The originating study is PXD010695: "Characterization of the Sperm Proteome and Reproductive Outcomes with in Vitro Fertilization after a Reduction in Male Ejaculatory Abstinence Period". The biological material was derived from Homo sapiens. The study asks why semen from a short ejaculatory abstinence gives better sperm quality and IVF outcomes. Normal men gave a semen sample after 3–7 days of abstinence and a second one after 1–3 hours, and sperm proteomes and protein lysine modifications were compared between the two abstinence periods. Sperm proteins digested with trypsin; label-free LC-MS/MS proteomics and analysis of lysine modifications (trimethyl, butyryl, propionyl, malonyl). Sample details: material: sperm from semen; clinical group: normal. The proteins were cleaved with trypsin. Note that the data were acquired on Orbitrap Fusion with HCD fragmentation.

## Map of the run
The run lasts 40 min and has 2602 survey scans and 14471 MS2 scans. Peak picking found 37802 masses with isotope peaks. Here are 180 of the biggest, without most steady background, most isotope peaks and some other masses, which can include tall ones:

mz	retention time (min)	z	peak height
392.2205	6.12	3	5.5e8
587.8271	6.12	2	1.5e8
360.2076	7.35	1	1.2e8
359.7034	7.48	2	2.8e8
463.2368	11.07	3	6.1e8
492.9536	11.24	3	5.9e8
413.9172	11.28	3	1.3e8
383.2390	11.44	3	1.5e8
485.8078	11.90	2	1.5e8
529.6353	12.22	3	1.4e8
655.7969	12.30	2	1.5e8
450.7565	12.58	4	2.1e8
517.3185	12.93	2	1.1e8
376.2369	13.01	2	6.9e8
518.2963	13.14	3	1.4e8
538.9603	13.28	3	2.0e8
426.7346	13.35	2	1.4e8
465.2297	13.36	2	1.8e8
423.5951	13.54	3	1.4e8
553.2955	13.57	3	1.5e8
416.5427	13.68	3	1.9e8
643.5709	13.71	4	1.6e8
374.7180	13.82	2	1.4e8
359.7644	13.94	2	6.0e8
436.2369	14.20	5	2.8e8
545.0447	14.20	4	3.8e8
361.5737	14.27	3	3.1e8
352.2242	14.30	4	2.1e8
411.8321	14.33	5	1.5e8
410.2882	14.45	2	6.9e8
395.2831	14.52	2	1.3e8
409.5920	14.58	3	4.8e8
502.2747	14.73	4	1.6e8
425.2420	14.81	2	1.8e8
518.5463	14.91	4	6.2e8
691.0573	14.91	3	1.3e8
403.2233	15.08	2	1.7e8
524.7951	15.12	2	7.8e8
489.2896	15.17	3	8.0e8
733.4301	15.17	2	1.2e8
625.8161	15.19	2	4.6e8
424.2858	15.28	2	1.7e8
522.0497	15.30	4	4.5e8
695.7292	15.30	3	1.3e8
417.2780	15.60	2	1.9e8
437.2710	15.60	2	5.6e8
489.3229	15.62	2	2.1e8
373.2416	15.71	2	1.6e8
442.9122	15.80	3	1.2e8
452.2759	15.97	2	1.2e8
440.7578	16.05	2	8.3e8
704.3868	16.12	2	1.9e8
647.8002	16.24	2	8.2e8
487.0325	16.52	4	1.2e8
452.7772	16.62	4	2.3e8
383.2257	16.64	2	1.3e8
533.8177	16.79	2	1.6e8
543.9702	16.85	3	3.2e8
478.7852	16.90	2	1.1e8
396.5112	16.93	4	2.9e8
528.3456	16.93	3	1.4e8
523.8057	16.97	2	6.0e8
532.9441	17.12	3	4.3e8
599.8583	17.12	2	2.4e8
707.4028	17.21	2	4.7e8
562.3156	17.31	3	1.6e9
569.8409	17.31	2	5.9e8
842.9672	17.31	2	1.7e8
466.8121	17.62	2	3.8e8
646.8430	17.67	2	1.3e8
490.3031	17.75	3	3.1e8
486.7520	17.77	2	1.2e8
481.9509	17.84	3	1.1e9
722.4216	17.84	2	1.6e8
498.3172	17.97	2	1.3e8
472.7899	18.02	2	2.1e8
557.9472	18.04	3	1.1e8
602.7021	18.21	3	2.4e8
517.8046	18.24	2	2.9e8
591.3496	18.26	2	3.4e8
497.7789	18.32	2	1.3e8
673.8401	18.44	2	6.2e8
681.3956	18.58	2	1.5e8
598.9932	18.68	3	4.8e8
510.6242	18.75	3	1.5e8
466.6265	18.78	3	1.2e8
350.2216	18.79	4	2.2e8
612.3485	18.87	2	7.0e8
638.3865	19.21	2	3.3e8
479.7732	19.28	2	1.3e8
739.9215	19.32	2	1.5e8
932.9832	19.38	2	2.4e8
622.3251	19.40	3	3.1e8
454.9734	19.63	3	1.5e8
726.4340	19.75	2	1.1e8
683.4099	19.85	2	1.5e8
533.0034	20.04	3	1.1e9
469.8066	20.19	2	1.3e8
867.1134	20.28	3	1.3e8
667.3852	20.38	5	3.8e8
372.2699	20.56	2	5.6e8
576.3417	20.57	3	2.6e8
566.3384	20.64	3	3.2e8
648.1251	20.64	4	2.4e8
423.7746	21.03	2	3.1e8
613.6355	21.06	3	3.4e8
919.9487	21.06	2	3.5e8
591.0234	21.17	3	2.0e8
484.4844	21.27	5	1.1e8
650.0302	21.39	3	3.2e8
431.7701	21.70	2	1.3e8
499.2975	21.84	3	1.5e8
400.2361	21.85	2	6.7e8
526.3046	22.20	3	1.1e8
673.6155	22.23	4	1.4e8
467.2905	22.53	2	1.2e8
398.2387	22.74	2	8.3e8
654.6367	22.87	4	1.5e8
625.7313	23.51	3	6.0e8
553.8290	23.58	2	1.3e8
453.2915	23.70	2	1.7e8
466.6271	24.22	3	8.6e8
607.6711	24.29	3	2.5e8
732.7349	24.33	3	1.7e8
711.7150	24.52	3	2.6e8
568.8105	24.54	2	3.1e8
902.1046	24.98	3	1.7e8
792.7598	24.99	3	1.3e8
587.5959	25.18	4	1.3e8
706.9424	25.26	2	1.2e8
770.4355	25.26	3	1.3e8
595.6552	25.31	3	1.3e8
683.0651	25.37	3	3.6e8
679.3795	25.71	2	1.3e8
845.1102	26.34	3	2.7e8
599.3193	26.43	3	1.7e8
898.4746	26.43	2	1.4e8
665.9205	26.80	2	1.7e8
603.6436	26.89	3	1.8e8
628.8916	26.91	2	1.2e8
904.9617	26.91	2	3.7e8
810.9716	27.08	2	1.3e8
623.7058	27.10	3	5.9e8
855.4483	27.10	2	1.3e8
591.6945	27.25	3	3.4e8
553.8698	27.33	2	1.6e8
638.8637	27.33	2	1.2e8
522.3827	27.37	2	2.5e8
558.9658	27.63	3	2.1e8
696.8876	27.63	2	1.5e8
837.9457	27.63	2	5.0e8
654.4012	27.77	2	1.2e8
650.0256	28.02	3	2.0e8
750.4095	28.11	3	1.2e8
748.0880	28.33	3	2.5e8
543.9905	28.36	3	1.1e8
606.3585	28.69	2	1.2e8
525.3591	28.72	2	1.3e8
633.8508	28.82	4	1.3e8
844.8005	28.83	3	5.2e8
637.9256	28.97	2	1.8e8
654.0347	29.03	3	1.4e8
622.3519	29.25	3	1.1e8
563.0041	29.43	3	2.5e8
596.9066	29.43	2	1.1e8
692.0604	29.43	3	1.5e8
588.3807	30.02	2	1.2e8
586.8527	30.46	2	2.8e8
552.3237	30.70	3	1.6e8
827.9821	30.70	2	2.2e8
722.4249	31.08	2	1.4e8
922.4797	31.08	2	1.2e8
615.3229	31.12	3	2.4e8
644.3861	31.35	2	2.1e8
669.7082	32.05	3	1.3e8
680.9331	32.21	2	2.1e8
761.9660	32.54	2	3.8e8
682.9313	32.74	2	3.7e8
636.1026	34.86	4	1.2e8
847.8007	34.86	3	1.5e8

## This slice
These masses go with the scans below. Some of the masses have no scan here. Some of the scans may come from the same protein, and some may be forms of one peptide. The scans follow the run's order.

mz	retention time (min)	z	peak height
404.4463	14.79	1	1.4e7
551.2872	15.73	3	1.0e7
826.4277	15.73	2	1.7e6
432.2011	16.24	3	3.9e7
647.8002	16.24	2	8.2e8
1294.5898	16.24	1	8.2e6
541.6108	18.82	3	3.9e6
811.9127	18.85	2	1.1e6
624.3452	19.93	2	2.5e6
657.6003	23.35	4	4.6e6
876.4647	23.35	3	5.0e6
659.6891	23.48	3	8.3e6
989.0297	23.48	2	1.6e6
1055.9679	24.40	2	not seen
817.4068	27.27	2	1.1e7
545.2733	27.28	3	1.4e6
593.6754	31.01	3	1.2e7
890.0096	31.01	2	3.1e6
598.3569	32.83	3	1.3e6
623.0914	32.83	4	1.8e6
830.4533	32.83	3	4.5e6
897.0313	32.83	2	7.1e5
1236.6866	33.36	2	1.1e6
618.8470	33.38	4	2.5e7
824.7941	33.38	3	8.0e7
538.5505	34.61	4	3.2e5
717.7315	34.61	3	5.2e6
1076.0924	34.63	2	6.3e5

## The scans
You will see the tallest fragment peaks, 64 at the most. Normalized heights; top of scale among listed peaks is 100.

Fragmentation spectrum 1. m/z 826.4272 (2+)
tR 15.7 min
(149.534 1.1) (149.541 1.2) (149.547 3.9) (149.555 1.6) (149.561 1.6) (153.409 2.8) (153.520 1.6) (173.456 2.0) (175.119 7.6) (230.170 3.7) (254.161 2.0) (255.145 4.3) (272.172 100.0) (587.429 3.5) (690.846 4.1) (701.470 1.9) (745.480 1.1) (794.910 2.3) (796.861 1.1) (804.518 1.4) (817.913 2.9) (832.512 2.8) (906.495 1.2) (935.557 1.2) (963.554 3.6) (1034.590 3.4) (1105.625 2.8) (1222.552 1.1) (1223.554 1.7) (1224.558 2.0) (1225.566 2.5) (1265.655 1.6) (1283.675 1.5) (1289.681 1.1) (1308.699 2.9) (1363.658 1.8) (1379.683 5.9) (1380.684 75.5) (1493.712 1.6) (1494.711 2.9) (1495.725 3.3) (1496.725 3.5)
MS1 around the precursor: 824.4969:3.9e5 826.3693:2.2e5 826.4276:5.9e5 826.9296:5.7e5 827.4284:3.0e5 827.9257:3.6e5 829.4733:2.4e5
What each peak is:
175.119 → y1
230.170 → tag ion
254.161 → y2-H2O
255.145 → y2-NH3
272.172 → y2
587.429 → b1
690.846 → b8²⁺
701.470 → b2
804.518 → a3
817.913 → precursor-NH3²⁺
832.512 → b3
935.557 → a4
963.554 → b4
1034.590 → b5
1105.625 → b6
1265.655 → b7
1363.658 → b8-NH3
1380.684 → b8
Peptide matches: {"(tmt)-K(tmt)NMMAAC(cam)DPR": "confident"}
Protein: Tubulin beta-4B chain (TUBB4B, P68371) (or a close relative)

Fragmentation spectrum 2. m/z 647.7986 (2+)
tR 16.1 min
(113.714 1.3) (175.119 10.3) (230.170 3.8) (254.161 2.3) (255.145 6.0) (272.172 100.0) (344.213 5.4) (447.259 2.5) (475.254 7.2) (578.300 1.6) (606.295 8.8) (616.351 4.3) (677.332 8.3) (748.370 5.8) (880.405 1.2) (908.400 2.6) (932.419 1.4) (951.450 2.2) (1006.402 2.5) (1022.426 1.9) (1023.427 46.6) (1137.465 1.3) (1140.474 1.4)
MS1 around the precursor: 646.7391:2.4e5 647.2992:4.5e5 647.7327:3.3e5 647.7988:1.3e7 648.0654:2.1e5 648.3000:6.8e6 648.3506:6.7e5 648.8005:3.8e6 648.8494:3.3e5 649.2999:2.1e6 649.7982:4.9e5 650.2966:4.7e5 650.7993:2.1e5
Against scan 1, this peptide measures about 357.26 Da lighter. The peaks in common include that scan's y1 and y2. Moved by the same mass: that scan's b2 to 344.213 (b1 here), b3 to 475.254 (b2 here), b4 to 606.295 (b3 here), b5 to 677.332 (b4 here), b6 to 748.370 (b5 here).
What each peak is:
175.119 → y1
230.170 → tag ion
254.161 → y2-H2O
255.145 → y2-NH3
272.172 → y2
344.213 → b1
447.259 → a2
475.254 → b2
578.300 → a3
606.295 → b3
677.332 → b4
748.370 → b5
880.405 → a6
908.400 → b6
1006.402 → b7-NH3
1023.427 → b7
Peptide matches: {"(tmt)-NMMAAC(cam)DPR": "confident"}
Protein: Tubulin beta-4B chain (TUBB4B, P68371) (or a close relative)

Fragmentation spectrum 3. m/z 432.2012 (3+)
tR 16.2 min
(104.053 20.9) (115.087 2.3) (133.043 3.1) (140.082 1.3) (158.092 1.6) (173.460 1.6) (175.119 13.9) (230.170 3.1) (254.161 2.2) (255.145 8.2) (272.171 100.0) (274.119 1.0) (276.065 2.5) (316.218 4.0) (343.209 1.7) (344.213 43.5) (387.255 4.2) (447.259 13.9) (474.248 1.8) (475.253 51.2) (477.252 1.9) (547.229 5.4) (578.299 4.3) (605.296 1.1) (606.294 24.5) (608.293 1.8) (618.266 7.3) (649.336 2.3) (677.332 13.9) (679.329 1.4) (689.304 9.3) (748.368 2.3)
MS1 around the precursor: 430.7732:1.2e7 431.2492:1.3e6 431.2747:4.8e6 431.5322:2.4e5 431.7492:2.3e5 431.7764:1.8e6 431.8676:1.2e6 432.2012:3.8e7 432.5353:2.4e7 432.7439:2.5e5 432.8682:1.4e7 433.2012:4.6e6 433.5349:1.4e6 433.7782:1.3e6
Same neutral mass as scan 2, at another charge and at about the same time. The peaks in common include that scan's b1, b2, b3, b4, b5, y1 and y2.
What each peak is:
104.053 → imm. M
133.043 → imm. C(cam)
158.092 → y1-NH3
175.119 → y1
230.170 → tag ion
254.161 → y2-H2O
255.145 → y2-NH3
272.171 → y2
274.119 → y4²⁺
276.065 → int(C(cam)D)
316.218 → a1
344.213 → b1
447.259 → a2
475.253 → b2
547.229 → y4
578.299 → a3
606.294 → b3
618.266 → y5
649.336 → a4
677.332 → b4
689.304 → y6
748.368 → b5
Peptide matches: {"(tmt)-NMMAAC(cam)DPR": "confident"}
Protein: Tubulin beta-4B chain (TUBB4B, P68371) (or a close relative)

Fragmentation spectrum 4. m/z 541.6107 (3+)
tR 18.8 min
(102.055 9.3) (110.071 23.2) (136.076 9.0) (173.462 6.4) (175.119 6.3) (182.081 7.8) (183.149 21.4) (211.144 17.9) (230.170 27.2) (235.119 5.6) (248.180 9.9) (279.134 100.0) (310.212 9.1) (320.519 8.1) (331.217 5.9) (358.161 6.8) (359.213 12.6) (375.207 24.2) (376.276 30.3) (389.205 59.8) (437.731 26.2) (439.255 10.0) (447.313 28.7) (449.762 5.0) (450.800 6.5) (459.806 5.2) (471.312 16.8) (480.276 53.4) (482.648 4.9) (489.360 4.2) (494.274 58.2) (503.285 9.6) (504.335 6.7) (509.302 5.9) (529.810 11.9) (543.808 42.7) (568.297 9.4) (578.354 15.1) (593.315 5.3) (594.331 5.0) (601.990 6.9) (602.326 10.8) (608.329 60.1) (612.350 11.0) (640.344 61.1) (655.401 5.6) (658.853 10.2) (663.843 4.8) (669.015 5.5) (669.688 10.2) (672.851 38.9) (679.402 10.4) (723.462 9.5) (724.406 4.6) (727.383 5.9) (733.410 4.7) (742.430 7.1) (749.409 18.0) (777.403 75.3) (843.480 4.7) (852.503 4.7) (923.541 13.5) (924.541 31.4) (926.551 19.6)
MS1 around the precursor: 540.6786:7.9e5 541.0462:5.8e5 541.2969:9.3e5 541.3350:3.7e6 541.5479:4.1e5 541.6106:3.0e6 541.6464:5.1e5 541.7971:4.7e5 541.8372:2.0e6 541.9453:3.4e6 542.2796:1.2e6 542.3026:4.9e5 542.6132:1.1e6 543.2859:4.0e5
What each peak is:
102.055 → imm. E
110.071 → imm. H
136.076 → imm. Y
182.081 → y1
183.149 → int(PI-CO)
211.144 → int(PI)
230.170 → tag ion
235.119 → int(HP)
279.134 → y2
310.212 → int(PIV)
358.161 → int(VEE)
389.205 → b4²⁺
437.731 → b5²⁺
439.255 → int(PIVE)
494.274 → b6²⁺
503.285 → b2
543.808 → b7²⁺
568.297 → int(PIVEE)
608.329 → b8²⁺
612.350 → a3
640.344 → b3
663.843 → b9-H2O²⁺
672.851 → b9²⁺
749.409 → a4
777.403 → b4
Peptide matches: {"(tmt)-LC(cam)HHPIVEEPY": "confident"}
Protein: Nucleoside diphosphate kinase homolog 5 (NME5, P56597)

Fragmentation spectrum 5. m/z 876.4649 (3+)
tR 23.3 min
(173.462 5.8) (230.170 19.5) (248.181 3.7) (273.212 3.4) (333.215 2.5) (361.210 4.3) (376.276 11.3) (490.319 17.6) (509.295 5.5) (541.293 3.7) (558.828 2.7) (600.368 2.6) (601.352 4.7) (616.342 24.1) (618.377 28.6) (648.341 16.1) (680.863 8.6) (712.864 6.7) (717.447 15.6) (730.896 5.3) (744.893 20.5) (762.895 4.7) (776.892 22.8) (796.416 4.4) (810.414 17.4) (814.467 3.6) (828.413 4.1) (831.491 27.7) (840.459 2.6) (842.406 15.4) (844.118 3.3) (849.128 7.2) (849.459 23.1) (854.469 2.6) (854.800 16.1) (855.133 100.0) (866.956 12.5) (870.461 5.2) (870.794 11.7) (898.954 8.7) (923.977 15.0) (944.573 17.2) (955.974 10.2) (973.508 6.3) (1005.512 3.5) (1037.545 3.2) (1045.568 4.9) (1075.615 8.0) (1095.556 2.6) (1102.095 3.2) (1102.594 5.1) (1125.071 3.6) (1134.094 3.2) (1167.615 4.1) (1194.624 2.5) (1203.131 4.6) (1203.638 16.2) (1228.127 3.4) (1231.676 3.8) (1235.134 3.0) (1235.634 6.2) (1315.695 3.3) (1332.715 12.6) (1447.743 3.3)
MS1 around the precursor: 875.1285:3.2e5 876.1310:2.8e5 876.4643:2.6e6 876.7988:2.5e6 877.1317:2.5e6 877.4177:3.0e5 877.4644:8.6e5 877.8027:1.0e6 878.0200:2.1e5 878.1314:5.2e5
What each peak is:
230.170 → tag ion
333.215 → a1
361.210 → b1
376.276 → y1
490.319 → y2
541.293 → b5²⁺
600.368 → y3-H2O
601.352 → y3-NH3
618.377 → y3
648.341 → b7²⁺
712.864 → b8²⁺
717.447 → y4
776.892 → b9²⁺
814.467 → y5-NH3
831.491 → y5
842.406 → b10²⁺
855.133 → precursor-CH4SO³⁺
870.461 → precursor-H2O³⁺
870.794 → precursor-NH3³⁺
898.954 → b11²⁺
944.573 → y6
955.974 → b12²⁺
1005.512 → b13²⁺
1075.615 → y7
1102.095 → y15-CH4SO²⁺
1102.594 → y15-CH4SO²⁺+i
1134.094 → y15²⁺
1231.676 → b7-CH4SO
1315.695 → y9-NH3
1332.715 → y9
1447.743 → y10
Peptide matches: {"(tmt)-MSM(ox)K(tmt)EVDEQMLNVQNK(tmt)": "fairly confident"}
Protein: Tubulin beta-4B chain (TUBB4B, P68371) (or a close relative)

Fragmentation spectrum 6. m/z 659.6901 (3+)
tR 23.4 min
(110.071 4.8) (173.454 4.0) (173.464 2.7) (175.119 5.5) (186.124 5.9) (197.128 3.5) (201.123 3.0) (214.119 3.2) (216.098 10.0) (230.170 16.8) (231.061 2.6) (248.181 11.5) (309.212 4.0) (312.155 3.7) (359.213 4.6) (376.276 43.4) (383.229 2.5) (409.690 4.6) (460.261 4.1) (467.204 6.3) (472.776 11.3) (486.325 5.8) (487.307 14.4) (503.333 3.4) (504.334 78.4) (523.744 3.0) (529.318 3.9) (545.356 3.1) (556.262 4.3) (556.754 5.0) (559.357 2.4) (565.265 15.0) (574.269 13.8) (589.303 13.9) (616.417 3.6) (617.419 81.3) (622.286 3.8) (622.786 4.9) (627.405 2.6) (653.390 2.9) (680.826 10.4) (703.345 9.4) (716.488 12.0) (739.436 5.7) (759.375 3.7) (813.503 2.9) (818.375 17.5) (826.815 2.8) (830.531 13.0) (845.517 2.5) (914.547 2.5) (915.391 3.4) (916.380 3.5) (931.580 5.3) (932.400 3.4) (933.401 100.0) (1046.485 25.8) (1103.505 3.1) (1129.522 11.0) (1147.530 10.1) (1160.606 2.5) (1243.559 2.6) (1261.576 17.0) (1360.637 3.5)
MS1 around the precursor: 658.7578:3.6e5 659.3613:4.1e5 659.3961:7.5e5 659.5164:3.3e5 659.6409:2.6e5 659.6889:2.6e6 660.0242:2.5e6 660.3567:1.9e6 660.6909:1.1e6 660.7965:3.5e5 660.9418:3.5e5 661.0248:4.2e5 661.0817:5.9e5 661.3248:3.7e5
What each peak is:
186.124 → int(NV-CO)
214.119 → int(NV)
216.098 → int(TN)
230.170 → tag ion
231.061 → int(DD)
309.212 → y3²⁺
359.213 → b1
376.276 → y1
460.261 → b2
486.325 → y2-H2O
487.307 → y2-NH3
504.334 → y2
589.303 → b3
617.419 → y3
703.345 → b4
716.488 → y4
813.503 → y5-NH3
818.375 → b5
830.531 → y5
914.547 → y6-NH3
915.391 → b6-H2O
916.380 → b6-NH3
931.580 → y6
933.401 → b6
1046.485 → b7
1129.522 → b8-H2O
1147.530 → b8
1243.559 → b9-H2O
1261.576 → b9
1360.637 → b10
Peptide matches: {"(tmt)-ETENDDLTNVIQK(tmt)": "confident"}
Protein: Importin-7 (IPO7, O95373)

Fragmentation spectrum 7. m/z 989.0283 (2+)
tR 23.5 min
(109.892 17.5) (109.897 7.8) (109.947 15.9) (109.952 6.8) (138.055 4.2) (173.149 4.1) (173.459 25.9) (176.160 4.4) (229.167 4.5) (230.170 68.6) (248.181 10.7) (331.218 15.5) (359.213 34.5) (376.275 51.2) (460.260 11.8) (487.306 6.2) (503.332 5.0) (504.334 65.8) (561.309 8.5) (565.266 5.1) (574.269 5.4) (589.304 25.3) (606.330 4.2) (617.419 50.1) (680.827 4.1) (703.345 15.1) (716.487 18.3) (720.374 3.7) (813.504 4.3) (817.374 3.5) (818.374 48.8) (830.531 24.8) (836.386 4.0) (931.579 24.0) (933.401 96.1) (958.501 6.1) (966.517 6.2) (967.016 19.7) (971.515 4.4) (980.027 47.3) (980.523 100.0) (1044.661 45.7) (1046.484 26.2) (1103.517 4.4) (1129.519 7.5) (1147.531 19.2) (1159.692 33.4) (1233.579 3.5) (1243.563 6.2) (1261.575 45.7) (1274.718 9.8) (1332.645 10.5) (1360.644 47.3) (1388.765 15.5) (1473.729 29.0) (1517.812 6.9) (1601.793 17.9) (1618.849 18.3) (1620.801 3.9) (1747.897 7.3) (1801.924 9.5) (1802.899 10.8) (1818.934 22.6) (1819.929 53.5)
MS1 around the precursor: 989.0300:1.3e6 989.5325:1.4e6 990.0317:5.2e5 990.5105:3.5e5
Same neutral mass as scan 6, at another charge and at about the same time. Shared peaks include scan 6's b9, b10, y1, y2, y3, y4, y5 and y6.
What each peak is:
230.170 → tag ion
331.218 → a1
359.213 → b1
376.275 → y1
460.260 → b2
487.306 → y2-NH3
504.334 → y2
561.309 → a3
589.304 → b3
617.419 → y3
703.345 → b4
716.487 → y4
813.504 → y5-NH3
818.374 → b5
830.531 → y5
931.579 → y6
933.401 → b6
980.027 → precursor-H2O²⁺
980.523 → precursor-NH3²⁺
1044.661 → y7
1046.484 → b7
1129.519 → b8-H2O
1147.531 → b8
1159.692 → y8
1233.579 → a9
1243.563 → b9-H2O
1261.575 → b9
1274.718 → y9
1332.645 → a10
1360.644 → b10
1388.765 → y10
1473.729 → b11
1517.812 → y11
1601.793 → b12
1618.849 → y12
Peptide matches: {"(tmt)-ETENDDLTNVIQK(tmt)": "confident"}
Protein: Importin-7 (IPO7, O95373)

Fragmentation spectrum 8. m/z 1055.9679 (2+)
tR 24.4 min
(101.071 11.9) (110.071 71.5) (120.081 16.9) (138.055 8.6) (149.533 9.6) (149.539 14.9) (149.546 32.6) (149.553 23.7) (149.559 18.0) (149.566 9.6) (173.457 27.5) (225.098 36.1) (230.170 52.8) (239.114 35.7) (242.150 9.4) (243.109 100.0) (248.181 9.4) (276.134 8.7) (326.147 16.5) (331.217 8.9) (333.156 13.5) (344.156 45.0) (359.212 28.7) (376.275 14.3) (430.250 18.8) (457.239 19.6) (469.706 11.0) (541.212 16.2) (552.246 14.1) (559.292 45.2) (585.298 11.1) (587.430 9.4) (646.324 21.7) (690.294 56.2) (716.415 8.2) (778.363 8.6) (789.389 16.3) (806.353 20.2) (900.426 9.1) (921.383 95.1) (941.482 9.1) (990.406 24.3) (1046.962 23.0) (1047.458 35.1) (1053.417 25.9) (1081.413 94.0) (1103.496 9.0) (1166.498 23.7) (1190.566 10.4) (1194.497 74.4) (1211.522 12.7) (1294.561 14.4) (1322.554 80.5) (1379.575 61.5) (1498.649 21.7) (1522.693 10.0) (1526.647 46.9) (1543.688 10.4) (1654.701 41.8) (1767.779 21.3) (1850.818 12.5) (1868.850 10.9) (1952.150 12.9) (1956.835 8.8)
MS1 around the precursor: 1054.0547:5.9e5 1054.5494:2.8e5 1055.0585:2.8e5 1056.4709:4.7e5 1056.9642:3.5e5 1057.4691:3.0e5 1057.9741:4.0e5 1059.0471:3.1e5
What each peak is:
101.071 → imm. Q
110.071 → imm. H
120.081 → imm. F
225.098 → y2-H2O
230.170 → tag ion
239.114 → int(TH)
242.150 → int(LQ)
243.109 → y2
276.134 → int(FQ)
326.147 → y3-H2O
331.217 → a1
333.156 → int(QGF)
344.156 → y3
359.212 → b1
430.250 → b2
457.239 → y4
559.292 → b3
585.298 → y5
646.324 → b4
778.363 → a5
789.389 → y7
806.353 → b5
900.426 → y8-NH3
921.383 → b6
1046.962 → precursor-H2O²⁺
1047.458 → precursor-NH3²⁺
1053.417 → a7
1081.413 → b7
1166.498 → a8
1190.566 → y10
1194.497 → b8
1294.561 → a9
1322.554 → b9
1379.575 → b10
1498.649 → a11
1526.647 → b11
1654.701 → b12
1767.779 → b13
1850.818 → b14-H2O
1868.850 → b14
Peptide matches: {"(tmt)-EAESC(cam)DC(cam)LQGFQLTHS": "confident"}
Protein: Tubulin beta-4B chain (TUBB4B, P68371) (or a close relative)

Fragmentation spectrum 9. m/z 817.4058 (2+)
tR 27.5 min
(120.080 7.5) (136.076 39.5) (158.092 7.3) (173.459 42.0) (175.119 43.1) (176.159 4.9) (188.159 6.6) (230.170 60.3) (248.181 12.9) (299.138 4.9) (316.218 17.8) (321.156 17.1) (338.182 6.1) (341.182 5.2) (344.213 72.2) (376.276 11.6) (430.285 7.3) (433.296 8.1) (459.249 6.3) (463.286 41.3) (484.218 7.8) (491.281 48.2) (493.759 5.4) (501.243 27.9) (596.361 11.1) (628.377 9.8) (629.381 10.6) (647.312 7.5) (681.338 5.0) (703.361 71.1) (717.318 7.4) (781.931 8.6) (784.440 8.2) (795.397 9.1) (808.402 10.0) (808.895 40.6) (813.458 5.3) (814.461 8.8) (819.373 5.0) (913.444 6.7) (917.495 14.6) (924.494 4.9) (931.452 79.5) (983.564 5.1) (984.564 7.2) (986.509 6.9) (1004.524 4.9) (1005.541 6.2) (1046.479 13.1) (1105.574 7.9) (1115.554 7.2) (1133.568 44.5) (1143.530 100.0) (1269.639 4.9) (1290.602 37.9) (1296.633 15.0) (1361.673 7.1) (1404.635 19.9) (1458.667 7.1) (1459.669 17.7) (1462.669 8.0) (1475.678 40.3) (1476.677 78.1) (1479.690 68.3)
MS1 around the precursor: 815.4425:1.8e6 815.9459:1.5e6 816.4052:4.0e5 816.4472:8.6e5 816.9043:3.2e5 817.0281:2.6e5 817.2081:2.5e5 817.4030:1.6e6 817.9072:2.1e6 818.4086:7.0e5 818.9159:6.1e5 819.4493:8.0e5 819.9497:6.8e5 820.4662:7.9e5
What each peak is:
120.080 → imm. F
136.076 → imm. Y
158.092 → y1-NH3
175.119 → y1
230.170 → tag ion
316.218 → a1
321.156 → y2-NH3
338.182 → y2
344.213 → b1
463.286 → a2
484.218 → y3-NH3
491.281 → b2
501.243 → y3
703.361 → b4
717.318 → y5
808.402 → precursor-H2O²⁺
808.895 → precursor-NH3²⁺
913.444 → y7-H2O
917.495 → b6
931.452 → y7
986.509 → b7-H2O
1004.524 → b7
1046.479 → y8
1105.574 → a8
1115.554 → b8-H2O
1133.568 → b8
1143.530 → y9
1290.602 → y10
1296.633 → b9
Peptide matches: {"(tmt)-NFPDLTSEYYR": "confident"}
Protein: Carboxypeptidase Z (CPZ, Q66K79)

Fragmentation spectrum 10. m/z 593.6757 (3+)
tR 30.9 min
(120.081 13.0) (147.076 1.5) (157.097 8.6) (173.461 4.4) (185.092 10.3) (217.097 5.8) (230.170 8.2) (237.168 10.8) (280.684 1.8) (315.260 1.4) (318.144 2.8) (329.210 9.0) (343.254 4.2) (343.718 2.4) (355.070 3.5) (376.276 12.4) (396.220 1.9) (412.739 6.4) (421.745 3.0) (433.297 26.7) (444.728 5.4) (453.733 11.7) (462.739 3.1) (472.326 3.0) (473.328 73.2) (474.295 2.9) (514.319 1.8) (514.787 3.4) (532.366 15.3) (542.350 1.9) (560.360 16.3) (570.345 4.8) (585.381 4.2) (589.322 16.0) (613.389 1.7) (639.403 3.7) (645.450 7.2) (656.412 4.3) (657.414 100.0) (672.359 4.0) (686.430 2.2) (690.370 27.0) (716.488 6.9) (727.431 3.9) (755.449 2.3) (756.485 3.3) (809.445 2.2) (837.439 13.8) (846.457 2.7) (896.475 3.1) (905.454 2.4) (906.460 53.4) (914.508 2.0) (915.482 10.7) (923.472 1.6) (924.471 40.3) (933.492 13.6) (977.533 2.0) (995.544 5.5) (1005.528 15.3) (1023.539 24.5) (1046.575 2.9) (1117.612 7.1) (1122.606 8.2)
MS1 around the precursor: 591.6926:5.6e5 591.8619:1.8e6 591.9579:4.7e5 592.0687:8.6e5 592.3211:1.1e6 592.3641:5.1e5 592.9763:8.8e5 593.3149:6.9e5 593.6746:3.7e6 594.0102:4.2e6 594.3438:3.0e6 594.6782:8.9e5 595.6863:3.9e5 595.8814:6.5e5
What each peak is:
120.081 → imm. F
157.097 → int(PS-CO)
185.092 → int(PS)
230.170 → tag ion
237.168 → y2²⁺
280.684 → y3²⁺
315.260 → a1
329.210 → y4²⁺
343.254 → b1
376.276 → y1
473.328 → y2
474.295 → b2
542.350 → y3-H2O
560.360 → y3
589.322 → b3
639.403 → y4-H2O
657.414 → y4
672.359 → b4-H2O
690.370 → b4
756.485 → y5
809.445 → a5
837.439 → b5
896.475 → a6
906.460 → b6-H2O
924.471 → b6
995.544 → a7
1005.528 → b7-H2O
1023.539 → b7
1122.606 → b8
Peptide matches: {"(tmt)-IMN(deam)TFSVVPSPK(tmt)": "confident"}
Protein: Tubulin beta-4B chain (TUBB4B, P68371) (or a close relative)

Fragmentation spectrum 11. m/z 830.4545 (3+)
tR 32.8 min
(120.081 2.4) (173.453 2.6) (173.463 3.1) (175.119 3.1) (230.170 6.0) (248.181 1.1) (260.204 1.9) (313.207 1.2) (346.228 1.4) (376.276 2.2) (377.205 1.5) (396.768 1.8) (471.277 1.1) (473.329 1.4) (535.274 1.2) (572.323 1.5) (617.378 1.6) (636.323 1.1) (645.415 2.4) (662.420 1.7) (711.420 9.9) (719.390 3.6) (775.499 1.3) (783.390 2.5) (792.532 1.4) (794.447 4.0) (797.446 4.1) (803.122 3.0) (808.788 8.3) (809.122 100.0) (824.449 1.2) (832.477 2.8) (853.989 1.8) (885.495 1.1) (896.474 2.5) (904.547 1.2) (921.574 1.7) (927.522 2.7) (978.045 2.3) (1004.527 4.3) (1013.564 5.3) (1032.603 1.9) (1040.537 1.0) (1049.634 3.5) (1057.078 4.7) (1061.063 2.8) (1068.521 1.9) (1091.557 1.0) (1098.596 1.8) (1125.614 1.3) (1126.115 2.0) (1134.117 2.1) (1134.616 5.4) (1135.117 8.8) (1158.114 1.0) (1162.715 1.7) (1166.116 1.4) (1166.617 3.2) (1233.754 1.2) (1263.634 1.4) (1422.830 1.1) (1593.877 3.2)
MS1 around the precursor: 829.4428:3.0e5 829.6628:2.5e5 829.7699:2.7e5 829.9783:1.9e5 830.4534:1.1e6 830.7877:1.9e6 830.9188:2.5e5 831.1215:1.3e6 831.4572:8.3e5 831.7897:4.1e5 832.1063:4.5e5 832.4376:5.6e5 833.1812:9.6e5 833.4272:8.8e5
What each peak is:
120.081 → imm. F
175.119 → y1
230.170 → tag ion
377.205 → b1
396.768 → y4²⁺
471.277 → b3-CH4SO
535.274 → b3
572.323 → b4-CH4SO
617.378 → y8²⁺
636.323 → b4
662.420 → y3-NH3
711.420 → y10²⁺
719.390 → b5-CH4SO
775.499 → y4-NH3
783.390 → b5
792.532 → y4
797.446 → y12²⁺
809.122 → precursor-CH4SO³⁺
824.449 → precursor-H2O³⁺
832.477 → b6-CH4SO
853.989 → y13²⁺
896.474 → b6
904.547 → y5-NH3
921.574 → y5
927.522 → y14²⁺
978.045 → y15²⁺
1004.527 → b8-CH4SO
1013.564 → y16²⁺
1032.603 → y6-NH3
1049.634 → y6
1057.078 → y17²⁺
1068.521 → b8
1091.557 → b9-CH4SO
1158.114 → b17²⁺
1162.715 → y7
1233.754 → y8
1263.634 → b11-CH4SO
1593.877 → y12
Peptide matches: {"(tmt)-M(ox)SATFIGN(deam)STAIQELFK(tmt)R": "confident"}
Protein: Tubulin beta-4B chain (TUBB4B, P68371) (or a close relative)

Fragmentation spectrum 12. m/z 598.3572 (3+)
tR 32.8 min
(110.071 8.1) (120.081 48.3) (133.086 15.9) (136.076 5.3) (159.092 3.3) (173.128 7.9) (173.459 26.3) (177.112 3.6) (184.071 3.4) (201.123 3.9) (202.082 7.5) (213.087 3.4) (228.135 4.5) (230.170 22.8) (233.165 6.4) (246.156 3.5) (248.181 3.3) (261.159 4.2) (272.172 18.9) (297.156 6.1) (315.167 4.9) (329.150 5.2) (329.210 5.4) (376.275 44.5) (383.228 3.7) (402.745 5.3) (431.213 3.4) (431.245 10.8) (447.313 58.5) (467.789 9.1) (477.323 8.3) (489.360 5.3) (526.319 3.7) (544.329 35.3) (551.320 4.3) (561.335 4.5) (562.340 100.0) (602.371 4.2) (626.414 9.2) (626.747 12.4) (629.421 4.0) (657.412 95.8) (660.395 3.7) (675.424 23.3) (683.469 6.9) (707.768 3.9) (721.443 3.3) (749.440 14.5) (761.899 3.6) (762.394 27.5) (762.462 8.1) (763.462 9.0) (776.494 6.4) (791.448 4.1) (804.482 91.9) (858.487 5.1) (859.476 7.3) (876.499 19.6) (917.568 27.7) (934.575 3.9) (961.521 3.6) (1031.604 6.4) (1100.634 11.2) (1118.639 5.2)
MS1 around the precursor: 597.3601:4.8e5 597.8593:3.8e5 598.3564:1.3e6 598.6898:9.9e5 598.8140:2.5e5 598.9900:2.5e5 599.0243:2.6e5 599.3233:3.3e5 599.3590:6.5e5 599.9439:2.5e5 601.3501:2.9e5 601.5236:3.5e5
What each peak is:
120.081 → imm. F
173.128 → int(SI-CO)
184.071 → int(NS-H2O)
201.123 → int(SI)
202.082 → int(NS)
228.135 → int(LN)
230.170 → tag ion
233.165 → int(LF-CO)
261.159 → int(LF)
297.156 → int(LNS-H2O)
315.167 → int(LNS)
329.210 → y4-H2O²⁺
376.275 → y1
431.245 → b2
447.313 → y2
526.319 → b3-H2O
544.329 → b3
562.340 → y3
629.421 → a4
657.412 → b4
675.424 → y4
762.462 → y5
804.482 → b5
858.487 → y6-H2O
859.476 → y6-NH3
876.499 → y6
917.568 → b6
1031.604 → b7
1100.634 → b8-H2O
1118.639 → b8
Peptide matches: {"(tmt)-NSILFLNSLDAK(tmt)": "confident"}
Protein: DnaJ homolog subfamily C member 10 (DNAJC10, Q8IXB1)

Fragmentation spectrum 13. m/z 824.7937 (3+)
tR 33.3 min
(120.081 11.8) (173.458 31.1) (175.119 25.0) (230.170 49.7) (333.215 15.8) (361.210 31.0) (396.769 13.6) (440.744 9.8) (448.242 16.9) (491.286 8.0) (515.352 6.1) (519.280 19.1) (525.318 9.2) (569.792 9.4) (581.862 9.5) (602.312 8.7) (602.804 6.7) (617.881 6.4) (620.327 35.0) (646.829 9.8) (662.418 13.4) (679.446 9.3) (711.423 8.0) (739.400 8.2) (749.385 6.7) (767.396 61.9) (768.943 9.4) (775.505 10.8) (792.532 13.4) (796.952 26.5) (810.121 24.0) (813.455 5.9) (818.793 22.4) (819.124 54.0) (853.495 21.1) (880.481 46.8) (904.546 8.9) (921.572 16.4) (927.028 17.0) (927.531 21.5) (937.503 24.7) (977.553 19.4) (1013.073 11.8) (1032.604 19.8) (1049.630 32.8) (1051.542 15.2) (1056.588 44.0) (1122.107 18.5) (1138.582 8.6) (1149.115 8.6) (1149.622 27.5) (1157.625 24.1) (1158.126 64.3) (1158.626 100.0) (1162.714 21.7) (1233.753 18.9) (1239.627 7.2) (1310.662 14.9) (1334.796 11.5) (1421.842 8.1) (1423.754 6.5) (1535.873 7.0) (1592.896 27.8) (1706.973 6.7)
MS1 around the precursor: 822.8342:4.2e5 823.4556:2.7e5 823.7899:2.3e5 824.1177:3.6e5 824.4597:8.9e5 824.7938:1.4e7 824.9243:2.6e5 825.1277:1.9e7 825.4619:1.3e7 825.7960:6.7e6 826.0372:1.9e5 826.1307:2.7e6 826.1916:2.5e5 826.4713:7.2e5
Against scan 11, the neutral mass is about 16.98 Da lighter. Shared peaks include that scan's y1, y4, y4²⁺, y5, y6, y7, y8 and y10²⁺. Moved by the same mass, divided by the ion's charge: scan 11's b8 to 1051.542, b17²⁺ to 1149.622.
What each peak is:
120.081 → imm. F
175.119 → y1
230.170 → tag ion
333.215 → a1
361.210 → b1
396.769 → y4²⁺
448.242 → b2
491.286 → a3
515.352 → y2-NH3
519.280 → b3
525.318 → y6²⁺
581.862 → y7²⁺
602.312 → b4-H2O
620.327 → b4
662.418 → y3-NH3
679.446 → y3
711.423 → y10²⁺
739.400 → a5
749.385 → b5-H2O
767.396 → b5
775.505 → y4-NH3
792.532 → y4
796.952 → y12²⁺
818.793 → precursor-H2O³⁺
819.124 → precursor-NH3³⁺
853.495 → y13²⁺
880.481 → b6
904.546 → y5-NH3
921.572 → y5
927.028 → y14²⁺
927.531 → y14²⁺+i
937.503 → b7
977.553 → y15²⁺
1013.073 → y16²⁺
1032.604 → y6-NH3
1049.630 → y6
1051.542 → b8
1056.588 → y17²⁺
1138.582 → b9
1149.622 → b17²⁺
1162.714 → y7
1233.753 → y8
1239.627 → b10
1310.662 → b11
1334.796 → y9
1421.842 → y10
1423.754 → b12
1535.873 → y11
1592.896 → y12
Peptide matches: {"(tmt)-MSATFIGNSTAIQELFK(tmt)R": "confident"}
Protein: Tubulin beta-4B chain (TUBB4B, P68371) (or a close relative)

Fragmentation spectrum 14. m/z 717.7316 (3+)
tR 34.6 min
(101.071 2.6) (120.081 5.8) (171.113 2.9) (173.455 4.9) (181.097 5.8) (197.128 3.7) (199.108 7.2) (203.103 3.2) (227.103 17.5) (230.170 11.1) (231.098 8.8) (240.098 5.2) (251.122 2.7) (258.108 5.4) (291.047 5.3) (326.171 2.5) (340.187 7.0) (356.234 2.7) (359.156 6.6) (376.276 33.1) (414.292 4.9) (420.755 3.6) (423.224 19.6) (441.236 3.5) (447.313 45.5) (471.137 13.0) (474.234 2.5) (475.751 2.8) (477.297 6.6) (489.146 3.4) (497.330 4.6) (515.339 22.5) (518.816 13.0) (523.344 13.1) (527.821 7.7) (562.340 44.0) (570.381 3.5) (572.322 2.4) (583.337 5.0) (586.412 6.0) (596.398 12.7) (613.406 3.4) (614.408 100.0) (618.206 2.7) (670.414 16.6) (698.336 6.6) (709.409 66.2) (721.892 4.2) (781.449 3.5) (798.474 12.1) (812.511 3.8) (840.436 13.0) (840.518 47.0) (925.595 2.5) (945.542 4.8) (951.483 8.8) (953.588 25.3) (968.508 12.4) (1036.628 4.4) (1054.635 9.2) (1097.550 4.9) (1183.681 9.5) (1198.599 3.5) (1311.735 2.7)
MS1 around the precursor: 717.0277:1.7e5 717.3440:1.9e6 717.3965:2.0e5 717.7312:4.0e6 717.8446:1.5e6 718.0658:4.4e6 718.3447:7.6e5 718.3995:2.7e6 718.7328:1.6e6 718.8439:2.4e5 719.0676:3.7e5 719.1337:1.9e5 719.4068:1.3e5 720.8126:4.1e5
What each peak is:
101.071 → imm. Q
120.081 → imm. F
197.128 → int(VP)
199.108 → int(PE-CO)
203.103 → int(TQ(deam)-CO)
227.103 → int(PE)
230.170 → tag ion
231.098 → int(TQ(deam))
258.108 → int(Q(deam)Q)
326.171 → int(VPE)
340.187 → int(PEL)
359.156 → int(TQ(deam)Q)
376.276 → y1
414.292 → b2
441.236 → int(PELT)
447.313 → y2
475.751 → y6-H2O²⁺
497.330 → b3-H2O
515.339 → b3
562.340 → y3
586.412 → a4
596.398 → b4-H2O
614.408 → b4
698.336 → int(PELTQ(deam)Q)
709.409 → y4
925.595 → a7
951.483 → y6-NH3
953.588 → b7
968.508 → y6
1036.628 → b8-H2O
1054.635 → b8
1097.550 → y7
1183.681 → b9
1198.599 → y8
1311.735 → b10
Peptide matches: {"(tmt)-ALTVPELTQ(deam)QMFDAK(tmt)": "confident"}
Protein: Tubulin beta-4B chain (TUBB4B, P68371) (or a close relative)

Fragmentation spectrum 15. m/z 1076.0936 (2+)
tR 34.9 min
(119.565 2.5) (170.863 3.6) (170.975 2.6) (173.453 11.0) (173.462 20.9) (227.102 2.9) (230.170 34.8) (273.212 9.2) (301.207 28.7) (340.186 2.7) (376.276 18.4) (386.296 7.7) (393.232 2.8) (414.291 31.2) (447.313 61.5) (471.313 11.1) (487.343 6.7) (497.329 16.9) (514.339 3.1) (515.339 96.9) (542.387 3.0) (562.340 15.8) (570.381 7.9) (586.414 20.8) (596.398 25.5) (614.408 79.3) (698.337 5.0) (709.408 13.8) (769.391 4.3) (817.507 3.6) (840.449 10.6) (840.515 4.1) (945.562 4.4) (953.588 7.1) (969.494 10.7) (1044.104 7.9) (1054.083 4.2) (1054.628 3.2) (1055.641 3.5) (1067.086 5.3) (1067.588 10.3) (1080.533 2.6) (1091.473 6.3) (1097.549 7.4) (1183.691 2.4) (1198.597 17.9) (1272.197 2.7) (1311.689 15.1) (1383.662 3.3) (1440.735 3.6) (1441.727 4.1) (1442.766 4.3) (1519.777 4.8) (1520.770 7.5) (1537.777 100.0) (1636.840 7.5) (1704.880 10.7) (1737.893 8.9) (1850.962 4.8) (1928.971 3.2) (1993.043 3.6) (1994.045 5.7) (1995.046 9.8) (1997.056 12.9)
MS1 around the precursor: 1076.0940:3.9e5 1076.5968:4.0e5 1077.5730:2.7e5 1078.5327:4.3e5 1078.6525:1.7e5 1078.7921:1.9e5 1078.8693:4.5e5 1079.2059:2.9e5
The same neutral mass as scan 14, in a different charge state and at about the same time. A modification may sit on another residue here, which would move the fragments between the two sites. Recurring here: that scan's b7, b8, y1, y2, y3, y4, y7 and y8.
What each peak is:
227.102 → int(PE)
230.170 → tag ion
273.212 → a1
301.207 → b1
340.186 → int(PEL)
376.276 → y1
386.296 → a2
414.291 → b2
447.313 → y2
487.343 → a3
497.329 → b3-H2O
515.339 → b3
562.340 → y3
586.414 → a4
596.398 → b4-H2O
614.408 → b4
698.337 → int(PELTQQ(deam))
709.408 → y4
769.391 → y11²⁺
840.449 → y5
953.588 → b7
969.494 → y6
1054.628 → b8
1067.086 → precursor-H2O²⁺
1067.588 → precursor-NH3²⁺
1080.533 → y7-NH3
1097.549 → y7
1198.597 → y8
1311.689 → y9
1440.735 → y10
1441.727 → y10+i
1442.766 → b11
1519.777 → y11-H2O
1520.770 → y11-H2O+i
1537.777 → y11
1636.840 → y12
1704.880 → b13
1737.893 → y13
1850.962 → y14
Peptide matches: {"(tmt)-ALTVPELTQQ(deam)MFDAK(tmt)": "fairly confident", "(tmt)-ALTVPELTQ(deam)QMFDAK(tmt)": "doubtful"}
The peaks do not settle the modification site.
Protein: Tubulin beta-4B chain (TUBB4B, P68371) (or a close relative)

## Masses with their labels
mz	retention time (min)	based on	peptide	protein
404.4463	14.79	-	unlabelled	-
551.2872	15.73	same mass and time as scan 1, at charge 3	(tmt)-K(tmt)NMMAAC(cam)DPR	TUBB4B (or a close relative)
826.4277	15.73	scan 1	(tmt)-K(tmt)NMMAAC(cam)DPR	TUBB4B (or a close relative)
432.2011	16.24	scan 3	(tmt)-NMMAAC(cam)DPR	TUBB4B (or a close relative)
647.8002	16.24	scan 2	(tmt)-NMMAAC(cam)DPR	TUBB4B (or a close relative)
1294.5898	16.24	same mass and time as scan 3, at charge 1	(tmt)-NMMAAC(cam)DPR	TUBB4B (or a close relative)
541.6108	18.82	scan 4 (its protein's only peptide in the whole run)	(tmt)-LC(cam)HHPIVEEPY	NME5 (rests on one peptide)
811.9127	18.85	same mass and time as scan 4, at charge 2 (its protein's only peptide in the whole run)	(tmt)-LC(cam)HHPIVEEPY	NME5 (rests on one peptide)
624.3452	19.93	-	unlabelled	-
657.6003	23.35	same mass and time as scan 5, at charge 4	(tmt)-MSM(ox)K(tmt)EVDEQMLNVQNK(tmt)	TUBB4B (or a close relative)
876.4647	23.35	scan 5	(tmt)-MSM(ox)K(tmt)EVDEQMLNVQNK(tmt)	TUBB4B (or a close relative)
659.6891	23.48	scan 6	(tmt)-ETENDDLTNVIQK(tmt)	IPO7
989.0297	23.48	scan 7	(tmt)-ETENDDLTNVIQK(tmt)	IPO7
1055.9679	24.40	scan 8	(tmt)-EAESC(cam)DC(cam)LQGFQLTHS	TUBB4B (or a close relative)
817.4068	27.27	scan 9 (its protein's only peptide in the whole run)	(tmt)-NFPDLTSEYYR	CPZ (rests on one peptide)
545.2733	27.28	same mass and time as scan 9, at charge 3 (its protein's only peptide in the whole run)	(tmt)-NFPDLTSEYYR	CPZ (rests on one peptide)
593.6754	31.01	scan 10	(tmt)-IMN(deam)TFSVVPSPK(tmt)	TUBB4B (or a close relative)
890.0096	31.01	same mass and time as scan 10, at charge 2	(tmt)-IMN(deam)TFSVVPSPK(tmt)	TUBB4B (or a close relative)
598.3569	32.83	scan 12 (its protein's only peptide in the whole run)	(tmt)-NSILFLNSLDAK(tmt)	DNAJC10 (rests on one peptide)
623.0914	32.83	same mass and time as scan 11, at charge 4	(tmt)-M(ox)SATFIGN(deam)STAIQELFK(tmt)R	TUBB4B (or a close relative)
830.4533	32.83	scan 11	(tmt)-M(ox)SATFIGN(deam)STAIQELFK(tmt)R	TUBB4B (or a close relative)
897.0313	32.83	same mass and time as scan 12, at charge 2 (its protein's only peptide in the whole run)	(tmt)-NSILFLNSLDAK(tmt)	DNAJC10 (rests on one peptide)
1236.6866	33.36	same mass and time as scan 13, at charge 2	(tmt)-MSATFIGNSTAIQELFK(tmt)R	TUBB4B (or a close relative)
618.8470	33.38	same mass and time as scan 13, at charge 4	(tmt)-MSATFIGNSTAIQELFK(tmt)R	TUBB4B (or a close relative)
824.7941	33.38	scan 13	(tmt)-MSATFIGNSTAIQELFK(tmt)R	TUBB4B (or a close relative)
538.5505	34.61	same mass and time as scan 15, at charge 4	(tmt)-ALTVPELTQQ(deam)MFDAK(tmt) (site uncertain)	TUBB4B (or a close relative)
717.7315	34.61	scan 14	(tmt)-ALTVPELTQ(deam)QMFDAK(tmt)	TUBB4B (or a close relative)
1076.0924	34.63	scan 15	(tmt)-ALTVPELTQQ(deam)MFDAK(tmt) (site uncertain)	TUBB4B (or a close relative)

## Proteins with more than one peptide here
- Scans 1, 2, 3, 5, 8, 10, 11, 13, 14 and 15: 7 peptides of Tubulin beta-4B chain (TUBB4B, P68371). These scans cover residues 123-138, 163-174, 283-306, 321-336 and 363-380 of its 445 residues. Each could also come from a close relative.